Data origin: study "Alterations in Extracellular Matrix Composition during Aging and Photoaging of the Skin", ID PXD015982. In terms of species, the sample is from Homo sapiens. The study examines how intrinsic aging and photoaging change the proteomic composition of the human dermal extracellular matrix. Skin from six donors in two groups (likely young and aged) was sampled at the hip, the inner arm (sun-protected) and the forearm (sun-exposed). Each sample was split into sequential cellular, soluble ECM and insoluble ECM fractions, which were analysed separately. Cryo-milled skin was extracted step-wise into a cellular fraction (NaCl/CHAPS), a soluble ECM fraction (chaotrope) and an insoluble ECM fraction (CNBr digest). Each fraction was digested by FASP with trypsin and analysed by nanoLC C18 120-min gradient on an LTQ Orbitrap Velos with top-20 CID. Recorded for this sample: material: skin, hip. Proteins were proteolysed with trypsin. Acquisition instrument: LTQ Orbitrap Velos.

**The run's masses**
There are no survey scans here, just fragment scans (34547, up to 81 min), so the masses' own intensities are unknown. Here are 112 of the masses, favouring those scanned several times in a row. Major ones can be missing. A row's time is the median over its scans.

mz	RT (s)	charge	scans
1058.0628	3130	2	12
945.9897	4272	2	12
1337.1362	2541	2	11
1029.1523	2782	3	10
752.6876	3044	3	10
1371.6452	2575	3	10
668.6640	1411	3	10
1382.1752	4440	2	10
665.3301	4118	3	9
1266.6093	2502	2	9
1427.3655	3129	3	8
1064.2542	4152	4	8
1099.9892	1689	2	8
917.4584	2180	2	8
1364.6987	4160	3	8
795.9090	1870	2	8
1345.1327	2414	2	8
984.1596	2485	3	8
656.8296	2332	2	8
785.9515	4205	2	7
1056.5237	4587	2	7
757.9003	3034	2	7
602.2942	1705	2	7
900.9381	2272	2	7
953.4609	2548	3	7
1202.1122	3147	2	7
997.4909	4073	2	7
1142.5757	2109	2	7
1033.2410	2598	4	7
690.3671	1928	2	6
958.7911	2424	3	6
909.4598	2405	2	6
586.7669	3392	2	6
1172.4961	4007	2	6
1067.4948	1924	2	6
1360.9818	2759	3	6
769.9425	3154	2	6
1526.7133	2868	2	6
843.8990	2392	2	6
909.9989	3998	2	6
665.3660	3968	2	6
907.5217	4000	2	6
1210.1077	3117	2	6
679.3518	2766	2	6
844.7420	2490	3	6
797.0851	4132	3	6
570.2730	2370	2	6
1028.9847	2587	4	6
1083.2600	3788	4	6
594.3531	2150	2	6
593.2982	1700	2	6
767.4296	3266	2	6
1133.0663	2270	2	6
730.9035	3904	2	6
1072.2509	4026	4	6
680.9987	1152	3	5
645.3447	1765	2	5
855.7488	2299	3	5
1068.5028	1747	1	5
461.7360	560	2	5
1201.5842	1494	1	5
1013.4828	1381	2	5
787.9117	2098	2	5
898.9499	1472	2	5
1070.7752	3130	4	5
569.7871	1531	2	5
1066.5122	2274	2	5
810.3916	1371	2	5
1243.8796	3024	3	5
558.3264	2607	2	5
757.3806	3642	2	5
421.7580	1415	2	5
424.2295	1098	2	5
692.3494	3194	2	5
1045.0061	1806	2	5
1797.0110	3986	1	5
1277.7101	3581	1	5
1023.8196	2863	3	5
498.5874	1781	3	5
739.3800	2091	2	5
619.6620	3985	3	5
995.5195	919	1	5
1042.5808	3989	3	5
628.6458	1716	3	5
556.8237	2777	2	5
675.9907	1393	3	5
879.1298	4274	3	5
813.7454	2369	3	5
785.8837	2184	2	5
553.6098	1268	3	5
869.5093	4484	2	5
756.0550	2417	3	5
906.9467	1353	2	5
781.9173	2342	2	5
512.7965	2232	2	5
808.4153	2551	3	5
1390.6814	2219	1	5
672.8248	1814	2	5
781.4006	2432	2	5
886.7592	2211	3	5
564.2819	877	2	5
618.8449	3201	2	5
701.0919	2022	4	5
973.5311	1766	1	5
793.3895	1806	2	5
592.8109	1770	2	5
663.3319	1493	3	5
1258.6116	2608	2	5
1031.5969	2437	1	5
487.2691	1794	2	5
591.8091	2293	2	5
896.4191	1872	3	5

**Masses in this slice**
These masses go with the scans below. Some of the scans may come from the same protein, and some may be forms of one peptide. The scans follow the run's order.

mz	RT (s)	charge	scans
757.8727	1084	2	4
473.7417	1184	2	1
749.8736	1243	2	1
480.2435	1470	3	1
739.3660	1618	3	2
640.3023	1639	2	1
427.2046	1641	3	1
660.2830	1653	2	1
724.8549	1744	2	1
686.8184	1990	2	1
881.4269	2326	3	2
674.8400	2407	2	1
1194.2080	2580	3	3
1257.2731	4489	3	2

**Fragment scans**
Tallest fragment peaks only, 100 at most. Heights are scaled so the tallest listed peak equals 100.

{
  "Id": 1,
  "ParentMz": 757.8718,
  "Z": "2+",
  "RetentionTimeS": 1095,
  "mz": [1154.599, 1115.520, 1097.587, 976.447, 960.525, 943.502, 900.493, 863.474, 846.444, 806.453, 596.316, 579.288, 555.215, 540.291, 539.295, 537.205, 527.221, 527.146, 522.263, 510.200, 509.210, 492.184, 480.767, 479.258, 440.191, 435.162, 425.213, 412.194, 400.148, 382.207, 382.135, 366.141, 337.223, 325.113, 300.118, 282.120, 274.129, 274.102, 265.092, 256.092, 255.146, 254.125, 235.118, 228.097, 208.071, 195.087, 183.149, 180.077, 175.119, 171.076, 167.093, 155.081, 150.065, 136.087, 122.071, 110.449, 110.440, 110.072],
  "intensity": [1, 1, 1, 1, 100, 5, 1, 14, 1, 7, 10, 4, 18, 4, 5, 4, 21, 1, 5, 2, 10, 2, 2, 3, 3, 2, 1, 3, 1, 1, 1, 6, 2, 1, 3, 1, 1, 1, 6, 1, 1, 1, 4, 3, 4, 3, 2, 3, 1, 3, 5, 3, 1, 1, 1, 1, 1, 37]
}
Peaks accounted for: 110.07 immonium H, 155.08 PG internal, 167.09 GH-28 internal, 171.08 P[+15.9949]G internal, 175.12 y1, 195.09 GH internal, 235.12 HP internal, 255.15 y2-17, 256.09 b3-18, 274.10 b3, 282.12 SGH internal, 400.15 b5-18, 425.21 y4-17, 480.77 y10^2+, 522.26 y5-17, 527.22 a6, 537.21 b6-18, 539.30 y5, 555.22 b6, 579.29 y6-17, 596.32 y6, 806.45 y8, 846.44 y9-17, 863.47 y9, 943.50 y10-17, 960.53 y10, 976.45 b11, 1097.59 y11, 1154.60 y12
Sequence: DGTSGHPGPIGPP[+15.9949]GPR
Conf.: moderate, 70%
Alternative assignments: something else (very weak, 30%)
Protein: Collagen alpha-1(III) chain (COL3A1, P02461), if the peptide is right

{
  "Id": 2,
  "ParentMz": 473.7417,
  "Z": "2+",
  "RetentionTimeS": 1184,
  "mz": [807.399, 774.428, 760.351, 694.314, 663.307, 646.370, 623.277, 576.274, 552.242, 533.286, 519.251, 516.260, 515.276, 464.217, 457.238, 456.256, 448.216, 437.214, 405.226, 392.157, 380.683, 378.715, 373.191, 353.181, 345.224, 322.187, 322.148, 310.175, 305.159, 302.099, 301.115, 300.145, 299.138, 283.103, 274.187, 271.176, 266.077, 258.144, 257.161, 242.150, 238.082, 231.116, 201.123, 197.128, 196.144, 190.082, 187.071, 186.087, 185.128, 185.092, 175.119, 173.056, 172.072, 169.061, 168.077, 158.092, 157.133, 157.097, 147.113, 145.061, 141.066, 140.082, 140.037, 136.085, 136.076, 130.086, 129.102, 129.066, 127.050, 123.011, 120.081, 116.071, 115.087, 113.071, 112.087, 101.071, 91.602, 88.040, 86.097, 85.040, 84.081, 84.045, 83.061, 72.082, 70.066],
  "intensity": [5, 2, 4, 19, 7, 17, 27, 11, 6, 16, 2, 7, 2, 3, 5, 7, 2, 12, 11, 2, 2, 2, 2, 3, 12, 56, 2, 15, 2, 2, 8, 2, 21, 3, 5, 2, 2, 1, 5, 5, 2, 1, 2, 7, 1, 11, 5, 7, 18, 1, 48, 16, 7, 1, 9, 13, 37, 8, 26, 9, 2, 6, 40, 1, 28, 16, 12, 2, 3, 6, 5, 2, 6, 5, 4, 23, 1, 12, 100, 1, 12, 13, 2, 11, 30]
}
Peaks accounted for: 72.08 immonium V, 84.05 immonium Q-17, 86.10 immonium L/I, 88.04 a1, 101.07 immonium Q, 112.09 immonium R-17, 145.06 a2, 158.09 y1-17, 173.06 b2, 175.12 y1, 257.16 y2-17, 274.19 y2, 283.10 b3-18, 301.12 b3, 373.19 LQM internal, 405.23 y3, 515.28 y4-18, 516.26 y4-17, 533.29 y4, 646.37 y5, 774.43 y6
Sequence: DGQLQMVR
Conf.: very strong, 99%
Protein: Tenascin-X (TNXB, P22105)
Apparently also in the isolation window: QGPSGASGER/2 at m/z 473.22, with 186.09 b2, 448.22 y4, 519.25 y5, 576.27 y6, 663.31 y7

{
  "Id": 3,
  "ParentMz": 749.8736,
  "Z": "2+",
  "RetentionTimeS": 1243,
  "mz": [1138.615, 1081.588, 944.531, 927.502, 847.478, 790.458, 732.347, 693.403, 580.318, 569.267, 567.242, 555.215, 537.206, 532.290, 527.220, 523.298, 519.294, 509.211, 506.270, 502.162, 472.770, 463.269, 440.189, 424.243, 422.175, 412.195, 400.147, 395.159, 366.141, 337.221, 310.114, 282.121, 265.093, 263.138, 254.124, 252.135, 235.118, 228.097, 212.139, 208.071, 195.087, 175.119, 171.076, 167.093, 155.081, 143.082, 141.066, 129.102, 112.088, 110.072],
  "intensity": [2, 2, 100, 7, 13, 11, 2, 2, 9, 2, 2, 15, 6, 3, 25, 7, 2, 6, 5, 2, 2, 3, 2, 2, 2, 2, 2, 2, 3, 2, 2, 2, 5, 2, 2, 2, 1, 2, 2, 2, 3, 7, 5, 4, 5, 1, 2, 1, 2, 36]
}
Peaks accounted for: 110.07 immonium H, 112.09 immonium R-17, 155.08 PG internal, 167.09 GH-28 internal, 175.12 y1, 195.09 GH internal, 235.12 HP internal, 252.14 PGP internal, 282.12 SGH internal, 400.15 b5-18, 424.24 y9^2+, 472.77 y10^2+, 506.27 y5-17, 519.29 PGPIGP internal, 523.30 y5, 527.22 a6, 537.21 b6-18, 555.22 b6, 580.32 y6, 693.40 y7, 790.46 y8, 847.48 y9, 927.50 y10-17, 944.53 y10, 1081.59 y11, 1138.62 y12
Sequence: DGTSGHPGPIGPPGPR
Conf.: very strong, 99%
Protein: Collagen alpha-1(III) chain (COL3A1, P02461)

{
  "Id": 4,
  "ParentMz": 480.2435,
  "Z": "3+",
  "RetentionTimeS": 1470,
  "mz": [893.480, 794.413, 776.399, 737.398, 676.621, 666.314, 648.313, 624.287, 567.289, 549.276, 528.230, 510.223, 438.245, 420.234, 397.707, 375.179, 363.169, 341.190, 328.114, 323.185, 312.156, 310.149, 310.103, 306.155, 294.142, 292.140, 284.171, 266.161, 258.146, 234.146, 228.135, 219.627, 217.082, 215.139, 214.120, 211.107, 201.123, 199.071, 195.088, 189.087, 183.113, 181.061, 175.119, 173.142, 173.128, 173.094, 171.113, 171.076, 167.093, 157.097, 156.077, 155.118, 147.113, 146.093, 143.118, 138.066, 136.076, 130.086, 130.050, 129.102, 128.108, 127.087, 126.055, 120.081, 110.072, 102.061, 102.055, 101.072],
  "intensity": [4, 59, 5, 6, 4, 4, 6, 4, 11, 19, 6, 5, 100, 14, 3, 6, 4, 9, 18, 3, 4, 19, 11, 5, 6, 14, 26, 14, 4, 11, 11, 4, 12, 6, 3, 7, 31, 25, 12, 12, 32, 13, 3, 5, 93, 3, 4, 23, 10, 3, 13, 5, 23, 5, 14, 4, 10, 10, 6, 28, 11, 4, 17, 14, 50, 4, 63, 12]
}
Peaks accounted for: 102.06 a1, 110.07 immonium H, 129.10 y1-18, 130.09 y1-17, 143.12 GL-28 internal, 147.11 y1, 157.10 VG internal, 167.09 GH-28 internal, 171.11 GL internal, 173.13 VT-28 internal, 183.11 VT-18 internal, 189.09 a2, 195.09 GH internal, 199.07 b2-18, 201.12 VT internal, 214.12 VGG internal, 217.08 b2, 219.63 y4^2+, 228.14 GGL internal, 258.15 TVG internal, 266.16 y2-18, 284.17 y2, 292.14 PGH internal, 328.11 b3-18, 341.19 y3, 397.71 y8^2+, 420.23 y4-18, 438.25 y4, 528.23 b5-18, 549.28 y5-18, 567.29 y5, 737.40 y7, 776.40 y8-18, 794.41 y8, 893.48 y9
Sequence: ESEVTVGGLEPGHK
Conf.: very strong, 99%
Protein: Tenascin-X (TNXB, P22105)

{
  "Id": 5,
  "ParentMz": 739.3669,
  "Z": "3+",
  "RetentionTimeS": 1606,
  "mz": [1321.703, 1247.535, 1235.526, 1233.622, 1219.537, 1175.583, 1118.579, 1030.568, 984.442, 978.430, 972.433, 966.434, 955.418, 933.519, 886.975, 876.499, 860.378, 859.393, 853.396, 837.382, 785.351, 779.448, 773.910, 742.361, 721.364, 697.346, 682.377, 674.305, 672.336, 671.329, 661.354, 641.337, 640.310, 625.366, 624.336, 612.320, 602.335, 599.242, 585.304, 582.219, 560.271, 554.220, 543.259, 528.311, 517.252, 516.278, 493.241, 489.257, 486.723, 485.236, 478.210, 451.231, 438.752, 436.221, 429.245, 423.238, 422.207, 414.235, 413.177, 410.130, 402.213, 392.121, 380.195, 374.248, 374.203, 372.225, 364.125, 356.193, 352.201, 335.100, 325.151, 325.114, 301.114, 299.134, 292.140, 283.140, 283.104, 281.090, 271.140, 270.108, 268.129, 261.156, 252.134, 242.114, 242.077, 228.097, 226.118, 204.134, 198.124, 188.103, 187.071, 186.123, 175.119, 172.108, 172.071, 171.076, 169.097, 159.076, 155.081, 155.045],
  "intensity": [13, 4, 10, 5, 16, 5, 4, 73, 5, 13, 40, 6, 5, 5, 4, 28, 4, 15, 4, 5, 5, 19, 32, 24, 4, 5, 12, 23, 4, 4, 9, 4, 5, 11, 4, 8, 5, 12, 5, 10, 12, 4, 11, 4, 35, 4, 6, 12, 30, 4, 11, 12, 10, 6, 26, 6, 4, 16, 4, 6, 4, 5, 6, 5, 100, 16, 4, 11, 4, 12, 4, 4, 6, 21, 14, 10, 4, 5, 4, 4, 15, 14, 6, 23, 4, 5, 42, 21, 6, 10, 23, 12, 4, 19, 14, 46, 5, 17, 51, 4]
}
Peaks accounted for: 159.08 a2, 186.12 y2-18, 187.07 b2, 204.13 y2, 226.12 PGA internal, 242.11 GSP internal, 252.13 PGP internal, 283.10 b3-18, 283.14 GAPG internal, 292.14 PGH internal, 299.13 GSPG internal, 301.11 b3, 372.23 y4, 380.20 PGAPG internal, 429.25 y5, 438.75 y10^2+, 451.23 PGAPGA internal, 517.25 PGAPGH internal, 528.31 y6, 582.22 b7-17, 599.24 b7, 625.37 y7, 661.35 y15^2+, 773.91 y18^2+, 779.45 y9, 876.50 y10, 933.52 y11, 1030.57 y12, 1321.70 y15
Sequence: GENGSPGAPGAPGHPGPPGPVGPAGK
Conf.: very strong, 99%
Protein: Collagen alpha-1(III) chain (COL3A1, P02461)

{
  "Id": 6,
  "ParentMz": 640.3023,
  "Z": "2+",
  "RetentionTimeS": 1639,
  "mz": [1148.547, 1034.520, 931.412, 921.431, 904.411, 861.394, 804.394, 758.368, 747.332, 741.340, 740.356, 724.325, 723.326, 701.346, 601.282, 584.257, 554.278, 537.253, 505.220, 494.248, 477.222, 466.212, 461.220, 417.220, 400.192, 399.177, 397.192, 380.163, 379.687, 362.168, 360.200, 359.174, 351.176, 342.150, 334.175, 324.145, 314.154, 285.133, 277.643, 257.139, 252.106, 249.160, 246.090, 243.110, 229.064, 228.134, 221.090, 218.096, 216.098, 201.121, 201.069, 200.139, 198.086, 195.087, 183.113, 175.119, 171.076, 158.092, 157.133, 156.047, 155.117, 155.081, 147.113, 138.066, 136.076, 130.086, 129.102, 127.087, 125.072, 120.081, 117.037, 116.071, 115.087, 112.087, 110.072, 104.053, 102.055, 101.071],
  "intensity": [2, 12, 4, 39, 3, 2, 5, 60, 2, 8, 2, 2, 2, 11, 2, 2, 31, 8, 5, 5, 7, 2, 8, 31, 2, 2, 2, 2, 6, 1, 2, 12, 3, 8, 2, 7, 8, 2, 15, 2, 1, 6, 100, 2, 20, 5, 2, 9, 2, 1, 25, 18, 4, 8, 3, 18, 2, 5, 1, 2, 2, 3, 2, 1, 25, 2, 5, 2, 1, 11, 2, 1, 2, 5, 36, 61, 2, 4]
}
Peaks accounted for: 101.07 immonium Q, 104.05 immonium M, 110.07 immonium H, 112.09 immonium R-17, 120.08 immonium F, 136.08 immonium Y, 158.09 y1-17, 175.12 y1, 195.09 HG internal, 200.14 NL-28 internal, 218.10 a2, 221.09 YG internal, 228.13 NL internal, 229.06 b2-17, 243.11 GGQ internal, 246.09 b2, 257.14 FH-28 internal, 277.64 y5^2+, 285.13 FH internal, 334.18 LYG internal, 342.15 b3-17, 351.18 y6^2+, 359.17 b3, 360.20 y3, 379.69 y7^2+, 399.18 GFHG internal, 400.19 y4-17, 417.22 y4, 461.22 y8^2+, 505.22 YGFH internal, 537.25 y5-17, 554.28 y5, 701.35 y6, 741.34 y7-17, 758.37 y7, 904.41 y8-17, 921.43 y8, 1034.52 y9
Sequence: MNLYGFHGGQR
Conf.: very strong, 99%
Protein: Tenascin-X (TNXB, P22105)

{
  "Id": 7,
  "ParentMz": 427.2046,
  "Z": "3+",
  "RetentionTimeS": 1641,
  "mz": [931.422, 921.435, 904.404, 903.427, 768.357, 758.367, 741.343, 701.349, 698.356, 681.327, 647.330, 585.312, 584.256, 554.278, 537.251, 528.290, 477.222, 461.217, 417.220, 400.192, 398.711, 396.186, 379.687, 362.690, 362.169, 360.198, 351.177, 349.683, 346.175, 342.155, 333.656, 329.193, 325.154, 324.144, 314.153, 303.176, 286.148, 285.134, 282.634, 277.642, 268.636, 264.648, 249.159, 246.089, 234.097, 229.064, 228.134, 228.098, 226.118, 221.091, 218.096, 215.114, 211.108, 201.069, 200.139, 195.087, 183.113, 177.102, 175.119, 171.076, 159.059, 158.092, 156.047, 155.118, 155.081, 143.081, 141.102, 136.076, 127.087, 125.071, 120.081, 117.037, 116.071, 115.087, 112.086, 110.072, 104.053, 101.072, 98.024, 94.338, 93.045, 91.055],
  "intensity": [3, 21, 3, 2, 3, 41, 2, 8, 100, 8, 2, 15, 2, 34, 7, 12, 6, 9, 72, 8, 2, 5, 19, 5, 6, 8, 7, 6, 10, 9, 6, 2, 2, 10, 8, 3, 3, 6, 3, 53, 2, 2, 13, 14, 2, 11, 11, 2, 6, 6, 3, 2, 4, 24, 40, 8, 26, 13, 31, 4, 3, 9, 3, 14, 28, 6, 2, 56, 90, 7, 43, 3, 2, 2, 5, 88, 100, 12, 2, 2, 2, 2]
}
The same neutral mass as scan 6, at another charge and at about the same time. Shared peaks include scan 6's y5, y5^2+, y6, y6^2+, y7, y7^2+, y8 and y8^2+.
Peaks accounted for: 101.07 immonium Q, 104.05 immonium M, 110.07 immonium H, 112.09 immonium R-17, 120.08 immonium F, 136.08 immonium Y, 158.09 y1-17, 175.12 y1, 195.09 HG internal, 200.14 NL-28 internal, 218.10 a2, 221.09 YG internal, 228.13 NL internal, 229.06 b2-17, 246.09 b2, 277.64 y5^2+, 285.13 FH internal, 286.15 y2-17, 303.18 y2, 342.16 GFH internal, 351.18 y6^2+, 360.20 y3, 379.69 y7^2+, 400.19 y4-17, 417.22 y4, 461.22 y8^2+, 537.25 y5-17, 554.28 y5, 701.35 y6, 741.34 y7-17, 758.37 y7, 904.40 y8-17, 921.44 y8
Sequence: MNLYGFHGGQR
Conf.: very strong, 99%
Protein: Tenascin-X (TNXB, P22105)

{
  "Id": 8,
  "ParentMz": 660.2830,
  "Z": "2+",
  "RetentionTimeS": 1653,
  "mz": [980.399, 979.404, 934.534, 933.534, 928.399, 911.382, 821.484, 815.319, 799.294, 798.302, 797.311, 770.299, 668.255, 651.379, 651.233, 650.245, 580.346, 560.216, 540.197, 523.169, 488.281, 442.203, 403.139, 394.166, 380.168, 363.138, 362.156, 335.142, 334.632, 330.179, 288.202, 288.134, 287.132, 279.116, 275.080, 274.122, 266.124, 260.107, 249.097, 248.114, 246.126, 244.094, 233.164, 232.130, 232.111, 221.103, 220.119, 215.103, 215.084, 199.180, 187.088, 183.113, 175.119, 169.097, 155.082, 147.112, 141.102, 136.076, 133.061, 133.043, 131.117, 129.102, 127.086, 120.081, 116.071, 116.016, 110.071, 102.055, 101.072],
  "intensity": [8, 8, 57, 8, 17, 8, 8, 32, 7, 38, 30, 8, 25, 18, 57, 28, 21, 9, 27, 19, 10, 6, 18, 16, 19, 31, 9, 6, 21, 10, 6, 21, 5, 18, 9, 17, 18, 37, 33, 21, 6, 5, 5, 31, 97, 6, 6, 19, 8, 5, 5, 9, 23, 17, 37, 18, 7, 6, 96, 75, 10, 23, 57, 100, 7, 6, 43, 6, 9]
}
Peaks accounted for: 101.07 a1, 110.07 immonium H, 120.08 immonium F, 133.04 immonium C(cam), 133.06 y1, 215.10 y2-17, 232.11 C[+57.0215]V-28 internal, 232.13 y2, 246.13 LC[+57.0215]-28 internal, 248.11 b2-18, 249.10 b2-17, 260.11 C[+57.0215]V internal, 266.12 b2, 274.12 LC[+57.0215] internal, 275.08 NC[+57.0215] internal, 334.63 b5^2+, 362.16 b3-18, 363.14 b3-17, 380.17 b3, 403.14 NC[+57.0215]Q internal, 523.17 b4-17, 540.20 b4, 650.25 b5-18, 651.23 b5-17, 668.26 b5, 797.31 b6-18, 798.30 b6-17, 815.32 b6, 911.38 b7-17, 928.40 b7
Sequence: QHNC[+57.0215]QFLC[+57.0215]VN
Conf.: very strong, 99%
Protein: Fibrillin-1 (FBN1, P35555) (or a close relative)

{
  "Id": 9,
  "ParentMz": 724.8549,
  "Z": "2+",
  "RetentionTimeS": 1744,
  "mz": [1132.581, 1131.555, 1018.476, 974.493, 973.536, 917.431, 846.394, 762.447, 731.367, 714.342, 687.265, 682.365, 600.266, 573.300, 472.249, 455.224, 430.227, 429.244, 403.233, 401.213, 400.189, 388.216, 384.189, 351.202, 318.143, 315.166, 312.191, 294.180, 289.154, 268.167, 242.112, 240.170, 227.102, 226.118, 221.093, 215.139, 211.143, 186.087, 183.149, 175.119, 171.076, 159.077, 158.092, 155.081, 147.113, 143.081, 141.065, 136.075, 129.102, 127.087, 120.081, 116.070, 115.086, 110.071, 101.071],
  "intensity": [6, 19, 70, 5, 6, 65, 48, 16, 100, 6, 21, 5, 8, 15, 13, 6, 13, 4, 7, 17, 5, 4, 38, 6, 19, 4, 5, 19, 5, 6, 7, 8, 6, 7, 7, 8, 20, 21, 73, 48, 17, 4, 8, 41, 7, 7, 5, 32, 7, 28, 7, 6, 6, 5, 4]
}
Peaks accounted for: 127.09 GP-28 internal, 136.08 immonium Y, 141.07 GT-18 internal, 155.08 GP internal, 158.09 y1-17, 159.08 GT internal, 175.12 y1, 183.15 PL-28 internal, 211.14 PL internal, 215.14 LT internal, 221.09 b2, 227.10 PE internal, 268.17 GPL internal, 294.18 PLT-18 internal, 312.19 PLT internal, 318.14 b3, 384.19 y3-17, 401.21 y3, 455.22 y4-17, 472.25 y4, 573.30 y5, 714.34 y7-17, 731.37 y7, 846.39 y8, 917.43 y9, 1018.48 y10, 1131.56 y11
Sequence: YGPLTADGTTAPER
Conf.: very strong, 99%
Protein: Tenascin-X (TNXB, P22105)

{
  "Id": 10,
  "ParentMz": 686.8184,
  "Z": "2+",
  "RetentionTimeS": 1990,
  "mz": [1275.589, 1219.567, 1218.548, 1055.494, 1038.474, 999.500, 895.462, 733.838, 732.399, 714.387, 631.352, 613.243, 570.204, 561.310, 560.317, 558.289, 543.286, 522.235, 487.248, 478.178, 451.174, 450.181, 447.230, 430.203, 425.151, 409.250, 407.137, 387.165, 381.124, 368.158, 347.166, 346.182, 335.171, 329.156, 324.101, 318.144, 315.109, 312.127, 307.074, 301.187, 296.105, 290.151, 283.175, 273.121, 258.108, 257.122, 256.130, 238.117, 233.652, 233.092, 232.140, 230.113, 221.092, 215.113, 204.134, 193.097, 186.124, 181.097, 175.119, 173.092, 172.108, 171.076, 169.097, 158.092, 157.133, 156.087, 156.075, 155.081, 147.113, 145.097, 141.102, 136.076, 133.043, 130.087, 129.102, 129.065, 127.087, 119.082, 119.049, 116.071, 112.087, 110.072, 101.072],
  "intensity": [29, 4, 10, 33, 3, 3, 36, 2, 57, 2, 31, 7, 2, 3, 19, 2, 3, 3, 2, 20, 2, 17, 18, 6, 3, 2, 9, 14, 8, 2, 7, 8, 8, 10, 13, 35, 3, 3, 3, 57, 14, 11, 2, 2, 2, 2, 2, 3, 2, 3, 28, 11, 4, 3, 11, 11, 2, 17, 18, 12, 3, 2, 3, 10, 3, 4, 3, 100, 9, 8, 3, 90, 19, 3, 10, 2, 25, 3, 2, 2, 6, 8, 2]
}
Peaks accounted for: 112.09 immonium R-17, 127.09 a2, 133.04 immonium C(cam), 136.08 immonium Y, 145.10 TA-28 internal, 155.08 b2, 156.09 b2 iso1, 158.09 y1-17, 173.09 TA internal, 175.12 y1, 193.10 GY-28 internal, 215.11 y2-17, 221.09 GY internal, 232.14 y2, 273.12 TNG internal, 290.15 a3, 296.11 YC[+57.0215]-28 internal, 318.14 b3, 324.10 YC[+57.0215] internal, 329.16 y3-17, 346.18 y3, 381.12 GYC[+57.0215] internal, 407.14 C[+57.0215]YT-18 internal, 425.15 C[+57.0215]YT internal, 430.20 y4-17, 447.23 y4, 450.18 a4, 478.18 b4, 543.29 y5-17, 560.32 y5, 631.35 y6, 714.39 y7-18, 732.40 y7, 895.46 y8, 1038.47 y9-17, 1055.49 y9, 1218.55 y10, 1275.59 y11
Sequence: PGYC[+57.0215]YTALTNGR
Conf.: very strong, 99%
Protein: Fibrillin-1 (FBN1, P35555)

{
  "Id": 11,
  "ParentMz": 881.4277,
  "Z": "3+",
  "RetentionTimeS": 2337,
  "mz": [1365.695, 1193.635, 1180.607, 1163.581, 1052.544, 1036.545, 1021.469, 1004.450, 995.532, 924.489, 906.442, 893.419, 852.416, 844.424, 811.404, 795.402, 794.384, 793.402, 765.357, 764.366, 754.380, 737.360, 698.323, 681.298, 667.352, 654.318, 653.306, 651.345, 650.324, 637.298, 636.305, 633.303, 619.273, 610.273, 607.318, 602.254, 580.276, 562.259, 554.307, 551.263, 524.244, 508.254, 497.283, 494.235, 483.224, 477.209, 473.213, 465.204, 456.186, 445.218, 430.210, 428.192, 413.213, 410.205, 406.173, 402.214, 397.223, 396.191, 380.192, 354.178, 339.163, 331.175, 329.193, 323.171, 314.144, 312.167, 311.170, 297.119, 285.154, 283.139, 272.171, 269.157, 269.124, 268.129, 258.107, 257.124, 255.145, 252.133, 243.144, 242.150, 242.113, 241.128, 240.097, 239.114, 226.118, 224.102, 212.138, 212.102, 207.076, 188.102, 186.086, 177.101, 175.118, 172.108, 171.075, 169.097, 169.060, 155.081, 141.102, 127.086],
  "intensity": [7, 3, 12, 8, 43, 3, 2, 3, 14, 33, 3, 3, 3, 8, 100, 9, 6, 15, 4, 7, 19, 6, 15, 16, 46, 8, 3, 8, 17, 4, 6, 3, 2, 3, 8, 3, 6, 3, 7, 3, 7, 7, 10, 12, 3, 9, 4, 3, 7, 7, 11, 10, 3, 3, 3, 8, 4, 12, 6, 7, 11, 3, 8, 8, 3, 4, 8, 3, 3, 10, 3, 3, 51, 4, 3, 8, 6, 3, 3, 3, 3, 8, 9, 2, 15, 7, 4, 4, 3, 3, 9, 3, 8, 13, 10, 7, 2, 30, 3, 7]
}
Peaks accounted for: 127.09 PG-28 internal, 141.10 PA-28 internal, 155.08 PG internal, 169.10 PA internal, 171.08 P[+15.9949]G internal, 175.12 y1, 177.10 a2, 186.09 GQ internal, 212.10 NP internal, 226.12 PGA internal, 240.10 P[+15.9949]GS-18 internal, 242.11 GAP[+15.9949] internal, 242.15 GAI internal, 252.13 PGP internal, 255.15 y2-17, 257.12 QQ internal, 258.11 P[+15.9949]GS internal, 268.13 P[+15.9949]GP internal, 269.12 PGN internal, 272.17 y2, 283.14 GPAG internal, 312.17 y3-17, 314.14 GQQ internal, 323.17 PGPA internal, 329.19 y3, 354.18 PAGQ internal, 380.19 PGPAG internal, 445.22 a5, 456.19 b5-17, 473.21 b5, 494.24 PGNPGA internal, 497.28 y5, 508.25 PGPAGQ internal, 554.31 y6, 650.32 y7-17, 667.35 y7, 681.30 b8-17, 698.32 b8, 737.36 y8-17, 754.38 y8, 793.40 y9-18, 794.38 y9-17, 811.40 y9, 844.42 y19^2+, 924.49 y10, 995.53 y11, 1052.54 y12, 1163.58 y13-17, 1180.61 y13, 1365.70 y15
Sequence: GFPGNPGAP[+15.9949]GSPGPAGQQGAIGSP[+15.9949]GPAGPR
Conf.: weak, 55%
Alternative assignments: GFPGNPGAPGSP[+15.9949]GPAGQQGAIGSP[+15.9949]GPAGPR (very weak, 15%); something else (very weak, 30%)
Protein: Collagen alpha-1(III) chain (COL3A1, P02461), if the peptide is right

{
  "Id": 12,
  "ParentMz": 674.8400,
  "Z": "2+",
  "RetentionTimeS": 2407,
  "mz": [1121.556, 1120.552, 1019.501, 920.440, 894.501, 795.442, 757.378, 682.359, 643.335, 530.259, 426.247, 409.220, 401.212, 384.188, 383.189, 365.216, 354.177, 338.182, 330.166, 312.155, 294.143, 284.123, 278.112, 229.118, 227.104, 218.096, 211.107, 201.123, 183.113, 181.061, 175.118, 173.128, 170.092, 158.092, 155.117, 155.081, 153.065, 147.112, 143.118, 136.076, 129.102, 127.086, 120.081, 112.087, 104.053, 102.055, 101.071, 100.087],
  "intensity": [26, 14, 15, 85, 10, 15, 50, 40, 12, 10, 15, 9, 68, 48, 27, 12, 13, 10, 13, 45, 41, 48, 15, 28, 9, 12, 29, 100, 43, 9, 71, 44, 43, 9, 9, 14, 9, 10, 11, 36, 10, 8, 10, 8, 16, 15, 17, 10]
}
Peaks accounted for: 102.06 a1, 112.09 immonium R-17, 136.08 immonium Y, 158.09 y1-17, 175.12 y1, 201.12 a2, 211.11 b2-18, 229.12 b2, 278.11 YN internal, 312.16 b3-18, 330.17 b3, 384.19 y3-17, 401.21 y3, 530.26 y4, 643.34 y5, 757.38 y6, 920.44 y7, 1019.50 y8, 1120.55 y9
Sequence: EVTVYNLEPER
Conf.: very strong, 99%
Protein: Tenascin-X (TNXB, P22105)

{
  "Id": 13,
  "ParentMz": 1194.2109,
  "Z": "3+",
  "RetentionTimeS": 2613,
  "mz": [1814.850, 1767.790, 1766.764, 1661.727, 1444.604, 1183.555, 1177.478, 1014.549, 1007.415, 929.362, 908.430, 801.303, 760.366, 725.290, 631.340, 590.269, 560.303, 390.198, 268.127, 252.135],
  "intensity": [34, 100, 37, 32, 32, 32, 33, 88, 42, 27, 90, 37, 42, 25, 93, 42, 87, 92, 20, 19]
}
Peaks accounted for: 252.14 GPP internal, 268.13 P[+15.9949]GP internal, 390.20 y4, 560.30 y6, 590.27 P[+15.9949]GHPGQ internal, 631.34 y7, 725.29 b8, 1007.42 b11, 1014.55 y12, 1177.48 b13, 1444.60 b16, 1766.76 b20, 1814.85 y20
Sequence: GSEGSP[+15.9949]GHPGQP[+15.9949]GPP[+15.9949]GPPGAP[+15.9949]GPC[+57.0215]C[+57.0215]GGVGAAAIAGIGGEK
Conf.: very weak, 35%
Alternative assignments: something else (moderate, 65%)
Protein: Collagen alpha-1(III) chain (COL3A1, P02461), if the peptide is right

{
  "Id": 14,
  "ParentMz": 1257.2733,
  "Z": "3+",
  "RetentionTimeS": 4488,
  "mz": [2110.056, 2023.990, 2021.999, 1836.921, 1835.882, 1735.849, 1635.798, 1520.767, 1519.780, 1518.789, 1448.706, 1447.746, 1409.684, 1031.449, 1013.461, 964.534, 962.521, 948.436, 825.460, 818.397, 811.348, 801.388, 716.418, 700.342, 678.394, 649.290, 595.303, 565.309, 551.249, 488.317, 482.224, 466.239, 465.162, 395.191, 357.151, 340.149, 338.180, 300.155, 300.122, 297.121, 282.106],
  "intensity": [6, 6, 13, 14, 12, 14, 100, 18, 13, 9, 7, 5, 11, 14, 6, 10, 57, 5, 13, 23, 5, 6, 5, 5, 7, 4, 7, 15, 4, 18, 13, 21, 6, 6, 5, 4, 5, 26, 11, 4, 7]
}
Peaks accounted for: 300.16 b3, 338.18 y2, 465.16 TM[+15.9949]TD internal, 466.24 y3, 565.31 y4, 678.39 y5, 818.40 y13^2+, 825.46 y6, 948.44 b9, 962.52 y7, 1409.68 y11, 1635.80 y13, 1735.85 y30^2+, 1835.88 y15, 2022.00 y16
Sequence: LGELTM[+15.9949]TDATPDSLSLSWTVPEGQFDHFLVQYR
Conf.: strong, 90%
Protein: Tenascin-X (TNXB, P22105)

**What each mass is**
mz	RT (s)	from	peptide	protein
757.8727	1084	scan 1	DGTSGHPGPIGPP[+15.9949]GPR (uncertain)	COL3A1, if the peptide is right
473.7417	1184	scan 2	DGQLQMVR	TNXB
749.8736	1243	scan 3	DGTSGHPGPIGPPGPR	COL3A1
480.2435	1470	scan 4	ESEVTVGGLEPGHK	TNXB
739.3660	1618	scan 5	GENGSPGAPGAPGHPGPPGPVGPAGK	COL3A1
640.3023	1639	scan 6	MNLYGFHGGQR	TNXB
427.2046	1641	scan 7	MNLYGFHGGQR	TNXB
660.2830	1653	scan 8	QHNC[+57.0215]QFLC[+57.0215]VN	FBN1 (or a close relative)
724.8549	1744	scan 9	YGPLTADGTTAPER	TNXB
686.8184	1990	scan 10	PGYC[+57.0215]YTALTNGR	FBN1
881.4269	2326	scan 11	GFPGNPGAP[+15.9949]GSPGPAGQQGAIGSP[+15.9949]GPAGPR (uncertain)	COL3A1, if the peptide is right
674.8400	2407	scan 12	EVTVYNLEPER	TNXB
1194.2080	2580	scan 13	GSEGSP[+15.9949]GHPGQP[+15.9949]GPP[+15.9949]GPPGAP[+15.9949]GPC[+57.0215]C[+57.0215]GGVGAAAIAGIGGEK (only a guess)	COL3A1, if the peptide is right
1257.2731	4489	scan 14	LGELTM[+15.9949]TDATPDSLSLSWTVPEGQFDHFLVQYR	TNXB

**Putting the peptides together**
- Scans 2, 4, 6, 7, 9, 12 and 14: 6 peptides of Tenascin-X (TNXB, P22105). These scans cover residues 1236-1249, 1422-1435, 1526-1536, 1919-1926, 2053-2063 and 2631-2663 of its 4244 residues.
- Scans 3 and 5: 2 peptides of Collagen alpha-1(III) chain (COL3A1, P02461). These scans cover residues 1035-1060 and 1151-1166 of its 1466 residues. Scans 1, 11 and 13 may belong here too.
- Scans 8 and 10: 2 peptides of Fibrillin-1 (FBN1, P35555). These scans cover residues 333-344 and 2493-2502 of its 2871 residues. 1 of the peptides could also come from a close relative.